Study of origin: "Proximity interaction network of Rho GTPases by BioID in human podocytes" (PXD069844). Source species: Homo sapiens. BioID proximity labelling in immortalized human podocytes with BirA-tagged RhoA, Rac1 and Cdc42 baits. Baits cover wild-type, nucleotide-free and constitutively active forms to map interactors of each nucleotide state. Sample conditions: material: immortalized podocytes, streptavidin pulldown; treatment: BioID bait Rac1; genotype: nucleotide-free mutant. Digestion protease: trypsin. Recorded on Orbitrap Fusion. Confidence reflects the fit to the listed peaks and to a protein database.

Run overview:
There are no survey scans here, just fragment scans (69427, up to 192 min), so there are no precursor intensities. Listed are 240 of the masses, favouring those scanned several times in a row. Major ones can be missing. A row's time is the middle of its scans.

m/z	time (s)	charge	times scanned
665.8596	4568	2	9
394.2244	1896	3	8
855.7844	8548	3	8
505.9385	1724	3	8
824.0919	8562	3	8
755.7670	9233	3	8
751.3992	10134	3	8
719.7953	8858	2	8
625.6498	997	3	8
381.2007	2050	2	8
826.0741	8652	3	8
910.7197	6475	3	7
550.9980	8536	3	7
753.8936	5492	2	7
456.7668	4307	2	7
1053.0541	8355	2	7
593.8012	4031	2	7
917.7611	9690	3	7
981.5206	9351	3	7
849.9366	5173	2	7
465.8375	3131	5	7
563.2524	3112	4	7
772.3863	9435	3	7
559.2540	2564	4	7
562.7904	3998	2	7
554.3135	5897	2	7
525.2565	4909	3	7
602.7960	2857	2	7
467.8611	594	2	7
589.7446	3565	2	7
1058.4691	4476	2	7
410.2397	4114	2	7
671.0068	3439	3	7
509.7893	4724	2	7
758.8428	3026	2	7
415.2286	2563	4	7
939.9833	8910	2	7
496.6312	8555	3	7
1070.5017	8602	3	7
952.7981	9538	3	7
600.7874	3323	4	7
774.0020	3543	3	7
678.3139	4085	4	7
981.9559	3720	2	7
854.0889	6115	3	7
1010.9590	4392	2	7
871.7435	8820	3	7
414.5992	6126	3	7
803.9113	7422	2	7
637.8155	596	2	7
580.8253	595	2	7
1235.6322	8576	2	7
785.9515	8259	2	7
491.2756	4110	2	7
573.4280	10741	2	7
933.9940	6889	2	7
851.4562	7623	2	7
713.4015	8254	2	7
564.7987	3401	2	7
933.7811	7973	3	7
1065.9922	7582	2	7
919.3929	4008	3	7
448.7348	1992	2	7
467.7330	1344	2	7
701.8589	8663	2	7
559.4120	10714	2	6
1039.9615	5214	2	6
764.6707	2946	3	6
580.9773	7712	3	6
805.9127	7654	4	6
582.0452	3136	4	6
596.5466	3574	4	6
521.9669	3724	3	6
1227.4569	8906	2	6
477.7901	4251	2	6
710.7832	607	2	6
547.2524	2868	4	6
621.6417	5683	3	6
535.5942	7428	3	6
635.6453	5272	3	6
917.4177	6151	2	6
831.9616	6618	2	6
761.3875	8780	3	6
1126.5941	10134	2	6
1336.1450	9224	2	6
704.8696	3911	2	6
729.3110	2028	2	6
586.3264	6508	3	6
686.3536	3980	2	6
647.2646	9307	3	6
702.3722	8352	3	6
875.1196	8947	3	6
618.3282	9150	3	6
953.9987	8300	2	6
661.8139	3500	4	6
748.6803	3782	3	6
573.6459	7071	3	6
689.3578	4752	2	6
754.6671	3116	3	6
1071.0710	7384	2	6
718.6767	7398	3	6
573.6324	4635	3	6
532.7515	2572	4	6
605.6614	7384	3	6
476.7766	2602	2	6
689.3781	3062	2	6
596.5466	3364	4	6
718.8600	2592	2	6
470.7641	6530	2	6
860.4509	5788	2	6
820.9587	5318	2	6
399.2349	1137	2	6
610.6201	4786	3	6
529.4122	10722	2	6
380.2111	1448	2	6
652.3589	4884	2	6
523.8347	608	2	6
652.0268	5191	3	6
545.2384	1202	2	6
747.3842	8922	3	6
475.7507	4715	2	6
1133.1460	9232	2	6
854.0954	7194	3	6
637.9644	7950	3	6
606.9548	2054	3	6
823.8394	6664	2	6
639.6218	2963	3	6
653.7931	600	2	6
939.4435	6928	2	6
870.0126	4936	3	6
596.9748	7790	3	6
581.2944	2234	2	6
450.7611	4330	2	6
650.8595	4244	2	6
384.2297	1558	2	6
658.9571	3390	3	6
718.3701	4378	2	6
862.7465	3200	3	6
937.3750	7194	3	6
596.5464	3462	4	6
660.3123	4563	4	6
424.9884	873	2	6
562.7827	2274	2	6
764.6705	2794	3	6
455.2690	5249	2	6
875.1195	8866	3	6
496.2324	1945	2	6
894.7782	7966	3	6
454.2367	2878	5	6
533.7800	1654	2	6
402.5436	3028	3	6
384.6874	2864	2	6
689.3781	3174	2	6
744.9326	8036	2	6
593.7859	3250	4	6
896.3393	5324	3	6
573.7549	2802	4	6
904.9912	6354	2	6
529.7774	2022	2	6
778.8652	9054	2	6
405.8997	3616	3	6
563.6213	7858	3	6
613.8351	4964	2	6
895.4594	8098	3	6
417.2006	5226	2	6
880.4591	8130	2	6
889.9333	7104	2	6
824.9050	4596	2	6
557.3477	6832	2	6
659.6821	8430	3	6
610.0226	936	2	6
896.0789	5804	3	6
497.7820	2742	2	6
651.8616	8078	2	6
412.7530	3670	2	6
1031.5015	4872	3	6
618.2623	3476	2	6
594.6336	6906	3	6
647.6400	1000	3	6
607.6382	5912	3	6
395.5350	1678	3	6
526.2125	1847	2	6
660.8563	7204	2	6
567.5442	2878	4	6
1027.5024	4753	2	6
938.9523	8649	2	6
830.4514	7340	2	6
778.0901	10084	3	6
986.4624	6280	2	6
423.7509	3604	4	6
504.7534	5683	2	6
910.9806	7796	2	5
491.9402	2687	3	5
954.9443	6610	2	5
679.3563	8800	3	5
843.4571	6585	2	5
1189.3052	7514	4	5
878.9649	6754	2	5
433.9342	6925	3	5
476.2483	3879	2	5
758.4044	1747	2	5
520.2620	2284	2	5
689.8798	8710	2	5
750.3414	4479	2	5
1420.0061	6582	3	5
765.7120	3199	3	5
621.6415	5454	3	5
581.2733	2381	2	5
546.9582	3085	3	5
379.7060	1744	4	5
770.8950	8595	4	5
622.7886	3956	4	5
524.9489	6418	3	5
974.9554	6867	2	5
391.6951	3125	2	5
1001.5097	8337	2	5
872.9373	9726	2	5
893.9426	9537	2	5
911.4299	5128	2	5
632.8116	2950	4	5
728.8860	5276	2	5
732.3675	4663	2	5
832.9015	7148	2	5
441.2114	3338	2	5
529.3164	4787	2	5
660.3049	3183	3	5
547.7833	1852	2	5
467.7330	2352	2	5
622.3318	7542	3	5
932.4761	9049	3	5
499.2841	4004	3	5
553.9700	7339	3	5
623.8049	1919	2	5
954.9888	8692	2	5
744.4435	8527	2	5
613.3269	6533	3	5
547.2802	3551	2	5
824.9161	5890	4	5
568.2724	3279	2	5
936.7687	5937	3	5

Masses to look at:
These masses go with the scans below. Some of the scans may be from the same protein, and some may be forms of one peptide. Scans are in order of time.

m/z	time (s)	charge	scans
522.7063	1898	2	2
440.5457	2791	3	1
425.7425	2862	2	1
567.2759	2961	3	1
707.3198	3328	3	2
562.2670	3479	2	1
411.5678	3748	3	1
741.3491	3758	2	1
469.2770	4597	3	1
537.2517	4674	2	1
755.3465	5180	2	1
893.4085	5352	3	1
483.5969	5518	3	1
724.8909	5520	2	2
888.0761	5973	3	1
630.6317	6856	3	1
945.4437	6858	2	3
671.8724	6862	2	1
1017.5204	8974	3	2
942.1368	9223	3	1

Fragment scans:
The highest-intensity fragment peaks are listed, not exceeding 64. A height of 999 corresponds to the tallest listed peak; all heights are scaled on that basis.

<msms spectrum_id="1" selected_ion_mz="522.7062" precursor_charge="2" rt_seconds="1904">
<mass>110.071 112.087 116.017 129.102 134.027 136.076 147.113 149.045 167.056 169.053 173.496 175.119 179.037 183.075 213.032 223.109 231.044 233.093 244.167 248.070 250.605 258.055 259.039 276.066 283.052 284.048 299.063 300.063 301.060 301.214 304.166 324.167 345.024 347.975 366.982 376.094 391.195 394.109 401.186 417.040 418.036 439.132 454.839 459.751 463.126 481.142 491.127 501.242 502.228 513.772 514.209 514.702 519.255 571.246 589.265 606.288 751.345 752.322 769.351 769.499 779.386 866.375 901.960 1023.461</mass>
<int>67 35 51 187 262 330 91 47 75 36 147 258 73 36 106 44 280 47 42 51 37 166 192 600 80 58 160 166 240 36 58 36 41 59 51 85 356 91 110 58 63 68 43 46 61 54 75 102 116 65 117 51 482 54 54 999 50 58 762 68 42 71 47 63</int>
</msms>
Proposed peptides: {"C(+58.01)NYSQSER": "99%"}
Protein: Zinc finger CCCH-type antiviral protein 1 (ZC3HAV1, Q7Z2W4)
Identified fragments:
| m/z | ion |
|---|---|
| 175.119 | y1+ |
| 304.166 | y2+ |
| 391.195 | y3+ |
| 519.255 | y4+ |
| 606.288 | y5+ |
| 769.351 | y6+ |
| 276.066 | b2+ |
| 439.132 | b3+ |
| 501.242 | y4-H2O+ |
| 502.228 | y4-NH3+ |
| 589.265 | y5-NH3+ |
| 751.345 | y6-H2O+ |
| 752.322 | y6-NH3+ |
| 866.375 | y7-NH3+ |
| 258.055 | b2-H2O+ |
| 259.039 | b2-NH3+ |
| 134.027 | a1+ |
| 248.070 | a2+ |
| 112.087 | imm(R-NH3) |
| 136.076 | imm(Y) |

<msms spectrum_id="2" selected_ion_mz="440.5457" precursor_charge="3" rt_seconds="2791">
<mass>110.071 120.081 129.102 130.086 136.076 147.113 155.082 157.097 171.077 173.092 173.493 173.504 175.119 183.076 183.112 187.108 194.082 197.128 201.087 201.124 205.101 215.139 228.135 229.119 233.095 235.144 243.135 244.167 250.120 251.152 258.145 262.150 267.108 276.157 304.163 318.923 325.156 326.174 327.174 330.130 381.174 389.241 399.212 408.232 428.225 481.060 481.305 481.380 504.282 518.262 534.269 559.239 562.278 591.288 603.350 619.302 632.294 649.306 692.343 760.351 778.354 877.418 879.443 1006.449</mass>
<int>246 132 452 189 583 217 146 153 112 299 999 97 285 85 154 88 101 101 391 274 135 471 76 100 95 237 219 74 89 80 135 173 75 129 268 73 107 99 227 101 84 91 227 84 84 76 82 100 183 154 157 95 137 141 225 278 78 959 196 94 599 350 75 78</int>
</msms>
Proposed peptides: {"LEAEVESYHSR": "99%"}
Protein: Ankyrin repeat domain-containing protein 26 (ANKRD26, Q9UPS8)
Identified fragments:
| m/z | ion |
|---|---|
| 175.119 | y1+ |
| 262.150 | y2+ |
| 399.212 | y3+ |
| 562.278 | y4+ |
| 649.306 | y5+ |
| 325.156 | y5++ |
| 778.354 | y6+ |
| 877.418 | y7+ |
| 1006.449 | y8+ |
| 243.135 | b2+ |
| 760.351 | y6-H2O+ |
| 215.139 | a2+ |
| 330.130 | EAE internal |
| 110.071 | imm(H) |
| 136.076 | imm(Y) |

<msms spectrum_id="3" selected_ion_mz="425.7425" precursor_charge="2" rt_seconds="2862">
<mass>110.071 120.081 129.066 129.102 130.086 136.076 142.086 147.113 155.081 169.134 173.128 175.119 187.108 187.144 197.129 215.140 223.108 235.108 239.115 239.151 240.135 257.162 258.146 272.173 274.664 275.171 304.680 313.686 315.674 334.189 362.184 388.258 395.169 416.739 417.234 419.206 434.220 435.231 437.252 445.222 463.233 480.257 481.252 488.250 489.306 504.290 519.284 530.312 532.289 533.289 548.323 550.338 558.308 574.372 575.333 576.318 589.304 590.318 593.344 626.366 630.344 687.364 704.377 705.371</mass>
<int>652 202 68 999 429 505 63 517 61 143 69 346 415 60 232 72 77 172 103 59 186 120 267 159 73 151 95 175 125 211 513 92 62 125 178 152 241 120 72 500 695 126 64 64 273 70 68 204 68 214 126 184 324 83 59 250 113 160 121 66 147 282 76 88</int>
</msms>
Proposed peptides: {"(-17.03)-QLHTLQK": "99%"}
Protein: Serine/threonine-protein kinase TAO3 (TAOK3, Q9H2K8)
Identified fragments:
| m/z | ion |
|---|---|
| 147.113 | y1+ |
| 275.171 | y2+ |
| 388.258 | y3+ |
| 489.306 | y4+ |
| 626.366 | y5+ |
| 313.686 | y5++ |
| 362.184 | b3+ |
| 463.233 | b4+ |
| 576.318 | b5+ |
| 704.377 | b6+ |
| 129.102 | y1-H2O+ |
| 130.086 | y1-NH3+ |
| 257.162 | y2-H2O+ |
| 258.146 | y2-NH3+ |
| 304.680 | y5-H2O++ |
| 445.222 | b4-H2O+ |
| 558.308 | b5-H2O+ |
| 197.129 | a2+ |
| 334.189 | a3+ |
| 548.323 | a5+ |
| 416.739 | prec-H2O++ |
| 417.234 | prec-NH3++ |
| 187.144 | TL-CO internal |
| 215.140 | TL internal |
| 239.115 | HT internal |
| 480.257 | HTLQ internal |
| 110.071 | imm(H) |

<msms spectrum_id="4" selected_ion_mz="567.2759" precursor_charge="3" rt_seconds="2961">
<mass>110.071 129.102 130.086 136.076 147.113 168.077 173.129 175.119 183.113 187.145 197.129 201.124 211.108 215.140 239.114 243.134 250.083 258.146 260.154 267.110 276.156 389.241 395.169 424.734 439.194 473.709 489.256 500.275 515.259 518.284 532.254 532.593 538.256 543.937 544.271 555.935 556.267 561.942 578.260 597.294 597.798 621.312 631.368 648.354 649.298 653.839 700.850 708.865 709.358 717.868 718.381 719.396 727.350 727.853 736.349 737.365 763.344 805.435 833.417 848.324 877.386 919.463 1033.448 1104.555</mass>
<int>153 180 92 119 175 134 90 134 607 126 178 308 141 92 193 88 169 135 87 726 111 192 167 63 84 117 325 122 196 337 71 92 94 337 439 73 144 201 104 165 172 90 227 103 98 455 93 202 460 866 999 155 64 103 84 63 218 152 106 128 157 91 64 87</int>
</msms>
Proposed peptides: {"EVETHANNSSIELEK": "99%"}
Protein: Serine/threonine-protein kinase TAO3 (TAOK3, Q9H2K8)
Identified fragments:
| m/z | ion |
|---|---|
| 147.113 | y1+ |
| 276.156 | y2+ |
| 389.241 | y3+ |
| 518.284 | y4+ |
| 631.368 | y5+ |
| 805.435 | y7+ |
| 1104.555 | y10+ |
| 621.312 | y11++ |
| 736.349 | y13++ |
| 129.102 | y1-H2O+ |
| 130.086 | y1-NH3+ |
| 258.146 | y2-H2O+ |
| 500.275 | y4-H2O+ |
| 544.271 | y10-NH3++ |
| 727.350 | y13-H2O++ |
| 211.108 | b2-H2O+ |
| 578.260 | b5-H2O+ |
| 649.298 | b6-H2O+ |
| 763.344 | b7-H2O+ |
| 877.386 | b8-H2O+ |
| 439.194 | b8-H2O++ |
| 201.124 | a2+ |
| 110.071 | imm(H) |
| 727.853 | y13-H2O++ M+1 |

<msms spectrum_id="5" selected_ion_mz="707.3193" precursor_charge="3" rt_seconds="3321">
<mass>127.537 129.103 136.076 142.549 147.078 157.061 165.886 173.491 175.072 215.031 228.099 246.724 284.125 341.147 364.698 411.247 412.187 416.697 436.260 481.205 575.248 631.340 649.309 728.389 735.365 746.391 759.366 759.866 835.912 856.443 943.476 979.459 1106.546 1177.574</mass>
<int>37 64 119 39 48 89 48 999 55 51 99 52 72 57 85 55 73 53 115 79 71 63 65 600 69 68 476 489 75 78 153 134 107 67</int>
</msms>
Proposed peptides: {"SSAGGGGEPGEGAYSQPGYHVR": "90%"}
Protein: Ankyrin repeat domain-containing protein 26 (ANKRD26, Q9UPS8)
Identified fragments:
| m/z | ion |
|---|---|
| 411.247 | y3+ |
| 631.340 | y5+ |
| 728.389 | y6+ |
| 364.698 | y6++ |
| 856.443 | y7+ |
| 943.476 | y8+ |
| 1106.546 | y9+ |
| 1177.574 | y10+ |
| 759.366 | y14++ |
| 175.072 | b2+ |
| 157.061 | b2-H2O+ |
| 228.099 | b3-H2O+ |
| 147.078 | a2+ |
| 284.125 | GEP internal |
| 341.147 | GGEP internal |
| 412.187 | PGEGA internal |
| 575.248 | PGEGAY internal |
| 136.076 | imm(Y) |
| 759.866 | y14++ M+1 |

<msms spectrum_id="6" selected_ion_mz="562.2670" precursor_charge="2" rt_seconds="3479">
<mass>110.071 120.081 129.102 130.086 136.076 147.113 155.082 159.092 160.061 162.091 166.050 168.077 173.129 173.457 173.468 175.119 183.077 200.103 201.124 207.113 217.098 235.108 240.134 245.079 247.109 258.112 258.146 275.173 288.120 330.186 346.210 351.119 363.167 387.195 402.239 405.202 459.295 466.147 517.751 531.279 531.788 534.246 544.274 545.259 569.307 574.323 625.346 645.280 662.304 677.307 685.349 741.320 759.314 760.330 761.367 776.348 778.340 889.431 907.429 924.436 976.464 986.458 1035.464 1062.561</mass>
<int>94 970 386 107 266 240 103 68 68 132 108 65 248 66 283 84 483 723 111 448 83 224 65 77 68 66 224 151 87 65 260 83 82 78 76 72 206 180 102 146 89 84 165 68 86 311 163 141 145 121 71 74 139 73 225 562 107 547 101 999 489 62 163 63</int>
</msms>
Proposed peptides: {"FSLNQEEEK": "99%"}
Protein: Ankyrin repeat domain-containing protein 26 (ANKRD26, Q9UPS8)
Identified fragments:
| m/z | ion |
|---|---|
| 147.113 | y1+ |
| 405.202 | y3+ |
| 534.246 | y4+ |
| 662.304 | y5+ |
| 776.348 | y6+ |
| 889.431 | y7+ |
| 976.464 | y8+ |
| 235.108 | b2+ |
| 129.102 | y1-H2O+ |
| 130.086 | y1-NH3+ |
| 258.146 | y2-H2O+ |
| 387.195 | y3-H2O+ |
| 645.280 | y5-NH3+ |
| 759.314 | y6-NH3+ |
| 217.098 | b2-H2O+ |
| 330.186 | b3-H2O+ |
| 207.113 | a2+ |
| 120.081 | imm(F) |

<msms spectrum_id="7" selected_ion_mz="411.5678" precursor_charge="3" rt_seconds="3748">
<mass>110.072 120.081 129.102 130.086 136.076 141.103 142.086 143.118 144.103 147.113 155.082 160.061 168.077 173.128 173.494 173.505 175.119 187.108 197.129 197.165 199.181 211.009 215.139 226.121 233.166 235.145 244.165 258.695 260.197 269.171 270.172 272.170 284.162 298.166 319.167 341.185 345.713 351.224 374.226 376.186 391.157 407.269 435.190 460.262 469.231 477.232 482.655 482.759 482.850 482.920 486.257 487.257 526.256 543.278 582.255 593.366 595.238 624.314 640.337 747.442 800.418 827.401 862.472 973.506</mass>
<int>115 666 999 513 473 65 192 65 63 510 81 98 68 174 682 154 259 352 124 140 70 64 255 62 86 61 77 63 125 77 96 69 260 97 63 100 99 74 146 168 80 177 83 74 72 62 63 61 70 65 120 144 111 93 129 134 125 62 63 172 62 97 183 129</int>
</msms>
Proposed peptides: {"KLEDGPK(+58.01)FLK": "75%"}
Protein: Elongation factor 1-alpha 1 (EEF1A1, P68104) (or a close relative), if the peptide is right
Identified fragments:
| m/z | ion |
|---|---|
| 147.113 | y1+ |
| 260.197 | y2+ |
| 407.269 | y3+ |
| 593.366 | y4+ |
| 345.713 | y5++ |
| 747.442 | y6+ |
| 374.226 | y6++ |
| 862.472 | y7+ |
| 486.257 | b4+ |
| 543.278 | b5+ |
| 640.337 | b6+ |
| 973.506 | b8+ |
| 487.257 | b8++ |
| 129.102 | y1-H2O+ |
| 130.086 | y1-NH3+ |
| 469.231 | b4-NH3+ |
| 526.256 | b5-NH3+ |
| 341.185 | GPK(+58.01) internal |
| 120.081 | imm(F) |

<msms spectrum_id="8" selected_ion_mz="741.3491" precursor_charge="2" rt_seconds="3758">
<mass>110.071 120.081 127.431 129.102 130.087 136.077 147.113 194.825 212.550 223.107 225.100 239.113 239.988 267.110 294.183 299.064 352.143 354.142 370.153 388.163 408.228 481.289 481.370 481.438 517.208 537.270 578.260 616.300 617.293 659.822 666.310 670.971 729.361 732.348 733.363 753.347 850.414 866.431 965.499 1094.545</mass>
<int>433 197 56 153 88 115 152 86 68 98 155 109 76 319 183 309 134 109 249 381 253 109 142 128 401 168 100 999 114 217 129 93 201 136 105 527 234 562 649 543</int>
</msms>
Proposed peptides: {"YSHEVLSEENFK": "99%"}
Protein: Zinc finger CCCH-type antiviral protein 1 (ZC3HAV1, Q7Z2W4)
Identified fragments:
| m/z | ion |
|---|---|
| 147.113 | y1+ |
| 294.183 | y2+ |
| 408.228 | y3+ |
| 537.270 | y4+ |
| 666.310 | y5+ |
| 753.347 | y6+ |
| 866.431 | y7+ |
| 965.499 | y8+ |
| 1094.545 | y9+ |
| 616.300 | y10++ |
| 659.822 | y11++ |
| 388.163 | b3+ |
| 517.208 | b4+ |
| 729.361 | b6+ |
| 129.102 | y1-H2O+ |
| 130.087 | y1-NH3+ |
| 370.153 | b3-H2O+ |
| 223.107 | a2+ |
| 732.348 | prec-H2O++ |
| 225.100 | SH internal |
| 239.113 | HE-CO internal |
| 267.110 | HE internal |
| 354.142 | SHE internal |
| 110.071 | imm(H) |
| 120.081 | imm(F) |
| 136.077 | imm(Y) |

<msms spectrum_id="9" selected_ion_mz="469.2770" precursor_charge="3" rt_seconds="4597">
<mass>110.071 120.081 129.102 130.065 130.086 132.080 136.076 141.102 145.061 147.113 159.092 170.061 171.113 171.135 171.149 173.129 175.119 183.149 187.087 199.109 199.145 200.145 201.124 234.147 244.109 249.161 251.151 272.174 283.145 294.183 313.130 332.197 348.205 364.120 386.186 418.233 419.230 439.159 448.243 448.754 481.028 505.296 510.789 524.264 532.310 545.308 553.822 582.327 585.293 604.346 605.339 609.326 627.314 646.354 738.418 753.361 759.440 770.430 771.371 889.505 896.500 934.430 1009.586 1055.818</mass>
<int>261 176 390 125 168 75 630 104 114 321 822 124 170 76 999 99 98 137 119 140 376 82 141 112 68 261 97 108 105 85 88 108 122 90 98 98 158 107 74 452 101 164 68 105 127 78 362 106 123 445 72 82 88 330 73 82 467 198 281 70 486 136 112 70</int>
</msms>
Proposed peptides: {"VVTPLHINLSGQK": "99%"}
Protein: Disks large homolog 5 (DLG5, Q8TDM6)
Identified fragments:
| m/z | ion |
|---|---|
| 147.113 | y1+ |
| 332.197 | y3+ |
| 419.230 | y4+ |
| 532.310 | y5+ |
| 646.354 | y6+ |
| 759.440 | y7+ |
| 896.500 | y8+ |
| 448.754 | y8++ |
| 1009.586 | y9+ |
| 505.296 | y9++ |
| 553.822 | y10++ |
| 604.346 | y11++ |
| 199.145 | b2+ |
| 129.102 | y1-H2O+ |
| 130.086 | y1-NH3+ |
| 545.308 | y10-NH3++ |
| 171.149 | a2+ |
| 145.061 | SG internal |
| 171.113 | TP-CO internal |
| 173.129 | VT-CO internal |
| 199.109 | TP internal |
| 201.124 | VT internal |
| 251.151 | LH internal |
| 348.205 | PLH internal |
| 110.071 | imm(H) |

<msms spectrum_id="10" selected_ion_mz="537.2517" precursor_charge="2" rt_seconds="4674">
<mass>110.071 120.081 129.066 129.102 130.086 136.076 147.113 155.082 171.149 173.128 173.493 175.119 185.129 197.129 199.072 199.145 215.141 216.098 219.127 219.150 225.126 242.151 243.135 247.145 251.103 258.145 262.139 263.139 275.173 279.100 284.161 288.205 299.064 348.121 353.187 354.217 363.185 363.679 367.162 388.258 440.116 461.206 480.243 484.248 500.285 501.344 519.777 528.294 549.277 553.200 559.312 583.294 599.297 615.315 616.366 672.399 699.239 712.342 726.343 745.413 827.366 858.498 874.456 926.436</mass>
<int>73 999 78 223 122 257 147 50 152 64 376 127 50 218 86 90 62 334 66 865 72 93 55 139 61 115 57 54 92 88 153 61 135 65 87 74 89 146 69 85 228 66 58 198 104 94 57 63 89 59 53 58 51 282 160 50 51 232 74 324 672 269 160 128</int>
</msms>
Proposed peptides: {"FVDYC(+58.01)LQK": "99%"}
Protein: Serine/threonine-protein kinase TAO3 (TAOK3, Q9H2K8)
Identified fragments:
| m/z | ion |
|---|---|
| 147.113 | y1+ |
| 275.173 | y2+ |
| 388.258 | y3+ |
| 549.277 | y4+ |
| 712.342 | y5+ |
| 827.366 | y6+ |
| 926.436 | y7+ |
| 247.145 | b2+ |
| 129.102 | y1-H2O+ |
| 130.086 | y1-NH3+ |
| 258.145 | y2-NH3+ |
| 219.150 | a2+ |
| 242.151 | LQ internal |
| 251.103 | DY-CO internal |
| 279.100 | DY internal |
| 440.116 | DYC(+58.01) internal |
| 553.200 | DYC(+58.01)L internal |
| 120.081 | imm(F) |
| 136.076 | imm(Y) |

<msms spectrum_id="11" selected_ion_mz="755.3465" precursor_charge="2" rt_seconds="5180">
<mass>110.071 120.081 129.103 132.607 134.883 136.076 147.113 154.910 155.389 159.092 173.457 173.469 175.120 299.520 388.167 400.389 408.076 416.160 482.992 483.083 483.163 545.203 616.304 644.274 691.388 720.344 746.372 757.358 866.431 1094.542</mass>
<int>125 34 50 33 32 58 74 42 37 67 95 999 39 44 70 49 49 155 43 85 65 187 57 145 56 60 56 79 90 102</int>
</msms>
Against scan 8, this peptide measures about 27.99 Da heavier. The peaks in common include that scan's y1+, y7+, y9+ and y10++. Shifted by that mass: scan 8's b3+ to 416.160, b4+ to 545.203, b6+ to 757.358.
Proposed peptides: {"(+27.99)-YSHEVLSEENFK": "70%", "YS(+27.99)HEVLSEENFK": "15%"}
Too few site-determining ions to place the modification firmly.
Protein: Zinc finger CCCH-type antiviral protein 1 (ZC3HAV1, Q7Z2W4)
Identified fragments (best match):
| m/z | ion |
|---|---|
| 147.113 | y1+ |
| 866.431 | y7+ |
| 1094.542 | y9+ |
| 616.304 | y10++ |
| 416.160 | b3+ |
| 545.203 | b4+ |
| 644.274 | b5+ |
| 757.358 | b6+ |
| 129.103 | y1-H2O+ |
| 388.167 | a3+ |
| 110.071 | imm(H) |
| 120.081 | imm(F) |
| 136.076 | imm(Y) |

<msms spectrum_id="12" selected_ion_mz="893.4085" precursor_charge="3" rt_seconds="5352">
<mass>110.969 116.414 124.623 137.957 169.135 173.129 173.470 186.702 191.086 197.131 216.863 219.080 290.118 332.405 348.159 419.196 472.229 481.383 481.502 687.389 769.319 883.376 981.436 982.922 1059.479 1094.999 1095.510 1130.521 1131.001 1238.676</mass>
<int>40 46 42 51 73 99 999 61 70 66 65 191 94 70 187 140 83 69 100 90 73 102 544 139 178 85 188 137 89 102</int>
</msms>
Proposed peptides: {"SIM(+15.99)AAAGVPVVEGYHGEDQSDQC(+58.01)LK": "90%"}
Protein: Methylcrotonoyl-CoA carboxylase subunit alpha, mitochondrial (MCCC1, Q96RQ3)
Identified fragments:
| m/z | ion |
|---|---|
| 769.319 | y13++ |
| 883.376 | y15++ |
| 981.436 | y17++ |
| 1059.479 | y19++ |
| 1094.999 | y20++ |
| 1130.521 | y21++ |
| 348.159 | b3+ |
| 419.196 | b4+ |
| 472.229 | b5-H2O+ |
| 173.129 | a2+ |
| 290.118 | M(+15.99)AA internal |
| 1095.510 | y20++ M+1 |

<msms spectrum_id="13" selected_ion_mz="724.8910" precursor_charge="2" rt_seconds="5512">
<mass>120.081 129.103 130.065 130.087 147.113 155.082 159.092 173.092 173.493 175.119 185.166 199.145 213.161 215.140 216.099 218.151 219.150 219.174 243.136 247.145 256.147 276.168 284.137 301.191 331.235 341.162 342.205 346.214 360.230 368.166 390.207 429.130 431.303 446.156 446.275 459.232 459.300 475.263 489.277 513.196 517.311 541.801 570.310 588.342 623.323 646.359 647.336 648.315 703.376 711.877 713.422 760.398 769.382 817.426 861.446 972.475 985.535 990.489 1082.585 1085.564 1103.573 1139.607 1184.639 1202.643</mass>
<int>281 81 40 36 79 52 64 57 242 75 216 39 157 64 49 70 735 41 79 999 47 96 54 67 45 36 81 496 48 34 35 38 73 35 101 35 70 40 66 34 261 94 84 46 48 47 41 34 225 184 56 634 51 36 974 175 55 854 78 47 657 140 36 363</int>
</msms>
Proposed peptides: {"FVVLETGGEAGITR": "99%"}
Protein: Zinc finger CCCH-type antiviral protein 1 (ZC3HAV1, Q7Z2W4)
Identified fragments:
| m/z | ion |
|---|---|
| 175.119 | y1+ |
| 276.168 | y2+ |
| 446.275 | y4+ |
| 517.311 | y5+ |
| 646.359 | y6+ |
| 703.376 | y7+ |
| 760.398 | y8+ |
| 861.446 | y9+ |
| 990.489 | y10+ |
| 1103.573 | y11+ |
| 1202.643 | y12+ |
| 247.145 | b2+ |
| 346.214 | b3+ |
| 459.300 | b4+ |
| 588.342 | b5+ |
| 972.475 | y10-H2O+ |
| 1085.564 | y11-H2O+ |
| 1184.639 | y12-H2O+ |
| 219.150 | a2+ |
| 431.303 | a4+ |
| 185.166 | VL-CO internal |
| 199.145 | VV internal |
| 213.161 | VL internal |
| 215.140 | IT internal |
| 216.099 | TGG internal |
| 243.136 | LE internal |
| 342.205 | VLE internal |
| 120.081 | imm(F) |

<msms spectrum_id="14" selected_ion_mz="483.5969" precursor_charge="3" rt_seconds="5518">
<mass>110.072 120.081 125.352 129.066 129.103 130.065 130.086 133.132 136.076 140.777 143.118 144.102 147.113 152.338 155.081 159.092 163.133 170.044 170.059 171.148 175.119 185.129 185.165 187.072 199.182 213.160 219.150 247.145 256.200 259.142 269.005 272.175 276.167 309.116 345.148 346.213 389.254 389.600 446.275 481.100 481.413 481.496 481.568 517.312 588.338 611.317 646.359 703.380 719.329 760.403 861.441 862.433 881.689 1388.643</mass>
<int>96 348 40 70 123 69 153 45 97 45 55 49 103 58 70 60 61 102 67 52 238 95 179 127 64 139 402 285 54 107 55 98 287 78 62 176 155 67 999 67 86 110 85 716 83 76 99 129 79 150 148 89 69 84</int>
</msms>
The same neutral mass as scan 13, at another charge and at about the same time. The peaks in common include that scan's y1+, y2+, y4+, y5+, y6+, y7+, y8+ and y9+.
Proposed peptides: {"FVVLETGGEAGITR": "99%"}
Protein: Zinc finger CCCH-type antiviral protein 1 (ZC3HAV1, Q7Z2W4)
Identified fragments:
| m/z | ion |
|---|---|
| 175.119 | y1+ |
| 276.167 | y2+ |
| 389.254 | y3+ |
| 446.275 | y4+ |
| 517.312 | y5+ |
| 646.359 | y6+ |
| 703.380 | y7+ |
| 760.403 | y8+ |
| 861.441 | y9+ |
| 247.145 | b2+ |
| 346.213 | b3+ |
| 588.338 | b5+ |
| 259.142 | y2-NH3+ |
| 219.150 | a2+ |
| 129.066 | AG internal |
| 185.165 | VL-CO internal |
| 187.072 | GE internal |
| 213.160 | VL internal |
| 120.081 | imm(F) |

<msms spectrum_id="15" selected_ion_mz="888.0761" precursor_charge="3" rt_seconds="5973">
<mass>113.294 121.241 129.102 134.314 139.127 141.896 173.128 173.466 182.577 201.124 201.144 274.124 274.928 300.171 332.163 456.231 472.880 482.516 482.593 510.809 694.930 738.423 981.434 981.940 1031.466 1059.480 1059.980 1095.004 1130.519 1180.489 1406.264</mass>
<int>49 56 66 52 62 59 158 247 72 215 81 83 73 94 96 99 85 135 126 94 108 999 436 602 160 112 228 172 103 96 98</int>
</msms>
Relative to scan 12, the neutral mass is about 16.00 Da lighter. Shared peaks include that scan's y17++, y19++, y20++ and y21++. Shifted by that mass: scan 12's b3+ to 332.163.
Proposed peptides: {"SIMAAAGVPVVEGYHGEDQSDQC(+58.01)LK": "90%"}
Protein: Methylcrotonoyl-CoA carboxylase subunit alpha, mitochondrial (MCCC1, Q96RQ3)
Identified fragments:
| m/z | ion |
|---|---|
| 1180.489 | y10+ |
| 981.434 | y17++ |
| 1059.480 | y19++ |
| 1095.004 | y20++ |
| 1130.519 | y21++ |
| 201.124 | b2+ |
| 332.163 | b3+ |
| 129.102 | y1-H2O+ |
| 456.231 | b5-H2O+ |
| 173.128 | a2+ |
| 274.124 | MAA internal |
| 981.940 | y17++ M+1 |
| 1059.980 | y19++ M+1 |

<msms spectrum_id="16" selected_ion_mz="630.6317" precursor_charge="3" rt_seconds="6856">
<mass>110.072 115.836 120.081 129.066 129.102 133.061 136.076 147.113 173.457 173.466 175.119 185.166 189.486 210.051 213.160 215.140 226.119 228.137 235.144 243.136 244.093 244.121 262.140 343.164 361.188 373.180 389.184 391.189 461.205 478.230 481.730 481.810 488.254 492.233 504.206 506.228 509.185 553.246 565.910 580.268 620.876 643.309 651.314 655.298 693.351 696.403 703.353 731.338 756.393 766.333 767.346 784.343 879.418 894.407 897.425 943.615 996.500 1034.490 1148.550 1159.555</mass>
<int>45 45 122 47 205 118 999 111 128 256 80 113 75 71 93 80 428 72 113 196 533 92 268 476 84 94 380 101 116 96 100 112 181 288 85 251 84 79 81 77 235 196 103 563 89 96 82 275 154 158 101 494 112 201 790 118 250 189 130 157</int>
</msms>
Proposed peptides: {"DQVYPQYVIEYTEDK": "99%"}
Protein: Zinc finger CCCH-type antiviral protein 1 (ZC3HAV1, Q7Z2W4)
Identified fragments:
| m/z | ion |
|---|---|
| 147.113 | y1+ |
| 262.140 | y2+ |
| 391.189 | y3+ |
| 492.233 | y4+ |
| 655.298 | y5+ |
| 784.343 | y6+ |
| 897.425 | y7+ |
| 996.500 | y8+ |
| 1159.555 | y9+ |
| 244.093 | b2+ |
| 343.164 | b3+ |
| 506.228 | b4+ |
| 731.338 | b6+ |
| 894.407 | b7+ |
| 129.102 | y1-H2O+ |
| 373.180 | y3-H2O+ |
| 766.333 | y6-H2O+ |
| 879.418 | y7-H2O+ |
| 478.230 | a4+ |
| 185.166 | VI-CO internal |
| 213.160 | VI internal |
| 215.140 | IE-CO internal |
| 226.119 | PQ internal |
| 228.137 | QV internal |
| 243.136 | IE internal |
| 389.184 | YPQ internal |
| 488.254 | QVYP internal |
| 136.076 | imm(Y) |

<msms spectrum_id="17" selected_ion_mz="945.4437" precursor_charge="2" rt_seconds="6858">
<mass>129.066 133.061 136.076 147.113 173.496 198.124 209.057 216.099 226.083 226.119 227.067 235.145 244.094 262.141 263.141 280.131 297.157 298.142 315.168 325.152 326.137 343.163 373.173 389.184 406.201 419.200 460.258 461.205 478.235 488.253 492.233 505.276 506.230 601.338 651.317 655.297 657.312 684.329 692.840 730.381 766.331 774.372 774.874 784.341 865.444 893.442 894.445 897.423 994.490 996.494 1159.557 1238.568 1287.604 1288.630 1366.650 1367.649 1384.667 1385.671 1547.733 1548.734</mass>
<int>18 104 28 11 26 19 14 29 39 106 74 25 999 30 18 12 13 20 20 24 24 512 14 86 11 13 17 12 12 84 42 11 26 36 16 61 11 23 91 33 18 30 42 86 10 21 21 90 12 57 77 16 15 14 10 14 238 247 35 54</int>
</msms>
The same neutral mass as scan 16, at another charge and at about the same time. The peaks in common include that scan's y1+, y2+, y4+, y5+, y6+, y7+, y8+ and y9+.
Proposed peptides: {"DQVYPQYVIEYTEDK": "99%"}
Protein: Zinc finger CCCH-type antiviral protein 1 (ZC3HAV1, Q7Z2W4)
Identified fragments:
| m/z | ion |
|---|---|
| 147.113 | y1+ |
| 262.141 | y2+ |
| 492.233 | y4+ |
| 655.297 | y5+ |
| 784.341 | y6+ |
| 897.423 | y7+ |
| 996.494 | y8+ |
| 1159.557 | y9+ |
| 1384.667 | y11+ |
| 692.840 | y11++ |
| 1547.733 | y12+ |
| 774.372 | y12++ |
| 244.094 | b2+ |
| 343.163 | b3+ |
| 506.230 | b4+ |
| 373.173 | y3-H2O+ |
| 766.331 | y6-H2O+ |
| 1366.650 | y11-H2O+ |
| 1367.649 | y11-NH3+ |
| 684.329 | y11-NH3++ |
| 226.083 | b2-H2O+ |
| 227.067 | b2-NH3+ |
| 325.152 | b3-H2O+ |
| 326.137 | b3-NH3+ |
| 216.099 | a2+ |
| 315.168 | a3+ |
| 478.235 | a4+ |
| 198.124 | PQ-CO internal |
| 226.119 | PQ internal |
| 235.145 | VY-CO internal |
| 263.141 | VY internal |
| 389.184 | YPQ internal |
| 406.201 | IEY internal |
| 488.253 | QVYP internal |
| 601.338 | PQYVI internal |
| 730.381 | PQYVIE internal |
| 136.076 | imm(Y) |
| 774.874 | y12++ M+1 |
| 1385.671 | y11+ M+1 |
| 1548.734 | y12+ M+1 |

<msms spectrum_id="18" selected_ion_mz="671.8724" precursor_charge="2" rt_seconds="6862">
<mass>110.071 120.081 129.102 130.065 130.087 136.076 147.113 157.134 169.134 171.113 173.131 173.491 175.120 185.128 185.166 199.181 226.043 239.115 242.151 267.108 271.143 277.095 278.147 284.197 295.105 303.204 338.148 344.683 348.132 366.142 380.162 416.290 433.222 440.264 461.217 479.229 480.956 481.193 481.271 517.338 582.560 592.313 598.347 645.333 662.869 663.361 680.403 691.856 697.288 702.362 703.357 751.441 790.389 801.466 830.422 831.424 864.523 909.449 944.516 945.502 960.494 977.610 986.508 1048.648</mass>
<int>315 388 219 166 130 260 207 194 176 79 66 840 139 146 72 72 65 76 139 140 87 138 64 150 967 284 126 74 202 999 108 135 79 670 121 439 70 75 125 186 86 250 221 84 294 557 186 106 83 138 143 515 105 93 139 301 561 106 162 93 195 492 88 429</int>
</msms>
Proposed peptides: {"(+27.99)-EHALLAYTLGVK": "85%"}
Protein: Elongation factor 1-alpha 1 (EEF1A1, P68104) (or a close relative)
Identified fragments:
| m/z | ion |
|---|---|
| 147.113 | y1+ |
| 303.204 | y3+ |
| 416.290 | y4+ |
| 517.338 | y5+ |
| 680.403 | y6+ |
| 751.441 | y7+ |
| 864.523 | y8+ |
| 977.610 | y9+ |
| 1048.648 | y10+ |
| 295.105 | b2+ |
| 366.142 | b3+ |
| 479.229 | b4+ |
| 592.313 | b5+ |
| 129.102 | y1-H2O+ |
| 130.087 | y1-NH3+ |
| 277.095 | b2-H2O+ |
| 348.132 | b3-H2O+ |
| 461.217 | b4-H2O+ |
| 645.333 | b6-H2O+ |
| 909.449 | b8-H2O+ |
| 267.108 | a2+ |
| 338.148 | a3+ |
| 662.869 | prec-H2O++ |
| 663.361 | prec-NH3++ |
| 157.134 | AL-CO internal |
| 171.113 | LG internal |
| 185.128 | AL internal |
| 110.071 | imm(H) |
| 136.076 | imm(Y) |

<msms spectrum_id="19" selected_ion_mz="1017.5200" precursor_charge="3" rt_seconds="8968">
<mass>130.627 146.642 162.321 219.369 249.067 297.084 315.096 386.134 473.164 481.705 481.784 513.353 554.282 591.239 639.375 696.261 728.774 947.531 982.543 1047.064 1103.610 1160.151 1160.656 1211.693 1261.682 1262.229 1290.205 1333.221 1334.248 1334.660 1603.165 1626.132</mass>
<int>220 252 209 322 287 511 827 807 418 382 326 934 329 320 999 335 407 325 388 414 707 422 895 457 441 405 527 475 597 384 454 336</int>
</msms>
Proposed peptides: {"(+27.99)-DGNASGTTLLEALDC(+58.01)ILPPTRPTDKPLR": "40%"}
Protein: Elongation factor 1-alpha 1 (EEF1A1, P68104) (or a close relative), if the peptide is right
Identified fragments:
| m/z | ion |
|---|---|
| 513.353 | y4+ |
| 639.375 | y11++ |
| 982.543 | y17++ |
| 1047.064 | y18++ |
| 1103.610 | y19++ |
| 1160.151 | y20++ |
| 1333.221 | y24++ |
| 315.096 | b3+ |
| 386.134 | b4+ |
| 473.164 | b5+ |
| 297.084 | b3-H2O+ |
| 1160.656 | y20++ M+1 |

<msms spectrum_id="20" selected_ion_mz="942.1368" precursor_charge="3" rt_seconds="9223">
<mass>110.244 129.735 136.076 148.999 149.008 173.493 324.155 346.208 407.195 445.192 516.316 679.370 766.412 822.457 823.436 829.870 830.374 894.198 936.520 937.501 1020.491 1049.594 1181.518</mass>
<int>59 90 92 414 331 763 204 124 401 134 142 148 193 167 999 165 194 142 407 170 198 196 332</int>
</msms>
Proposed peptides: {"EGILSDEIYC(+58.01)PPETAVLLGSYAVQAK": "90%"}
Protein: Ezrin (EZR, P15311)
Identified fragments:
| m/z | ion |
|---|---|
| 346.208 | y3+ |
| 516.316 | y5+ |
| 679.370 | y6+ |
| 766.412 | y7+ |
| 823.436 | y8+ |
| 936.520 | y9+ |
| 1049.594 | y10+ |
| 822.457 | y16++ |
| 1020.491 | b9+ |
| 1181.518 | b10+ |
| 324.155 | PPE internal |
| 445.192 | LSDE internal |
| 136.076 | imm(Y) |

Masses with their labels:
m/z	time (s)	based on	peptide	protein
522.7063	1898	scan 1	C(+58.01)NYSQSER	ZC3HAV1
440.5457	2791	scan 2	LEAEVESYHSR	ANKRD26
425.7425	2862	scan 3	(-17.03)-QLHTLQK	TAOK3
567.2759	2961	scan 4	EVETHANNSSIELEK	TAOK3
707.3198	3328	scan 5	SSAGGGGEPGEGAYSQPGYHVR	ANKRD26
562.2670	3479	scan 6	FSLNQEEEK	ANKRD26
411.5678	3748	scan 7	KLEDGPK(+58.01)FLK (uncertain)	EEF1A1 (or a close relative), if the peptide is right
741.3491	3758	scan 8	YSHEVLSEENFK	ZC3HAV1
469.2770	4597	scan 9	VVTPLHINLSGQK	DLG5
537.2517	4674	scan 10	FVDYC(+58.01)LQK	TAOK3
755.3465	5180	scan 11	(+27.99)-YSHEVLSEENFK (site uncertain)	ZC3HAV1
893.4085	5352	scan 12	SIM(+15.99)AAAGVPVVEGYHGEDQSDQC(+58.01)LK	MCCC1
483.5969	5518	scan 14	FVVLETGGEAGITR	ZC3HAV1
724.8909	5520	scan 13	FVVLETGGEAGITR	ZC3HAV1
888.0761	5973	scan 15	SIMAAAGVPVVEGYHGEDQSDQC(+58.01)LK	MCCC1
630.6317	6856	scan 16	DQVYPQYVIEYTEDK	ZC3HAV1
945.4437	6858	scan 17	DQVYPQYVIEYTEDK	ZC3HAV1
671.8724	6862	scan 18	(+27.99)-EHALLAYTLGVK	EEF1A1 (or a close relative)
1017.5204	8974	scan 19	(+27.99)-DGNASGTTLLEALDC(+58.01)ILPPTRPTDKPLR (only a guess)	EEF1A1 (or a close relative), if the peptide is right
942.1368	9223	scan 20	EGILSDEIYC(+58.01)PPETAVLLGSYAVQAK	EZR

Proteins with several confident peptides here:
- Scans 1, 8, 11, 13, 14, 16 and 17: 4 peptides of Zinc finger CCCH-type antiviral protein 1 (ZC3HAV1, Q7Z2W4). These scans cover residues 49-62, 96-103, 108-119 and 883-897 of its 902 residues.
- Scans 2, 5 and 6: 3 peptides of Ankyrin repeat domain-containing protein 26 (ANKRD26, Q9UPS8). These scans cover residues 22-43, 793-801 and 1002-1012 of its 1710 residues.
- Scans 3, 4 and 10: 3 peptides of Serine/threonine-protein kinase TAO3 (TAOK3, Q9H2K8). These scans cover residues 253-260, 496-510 and 663-669 of its 898 residues.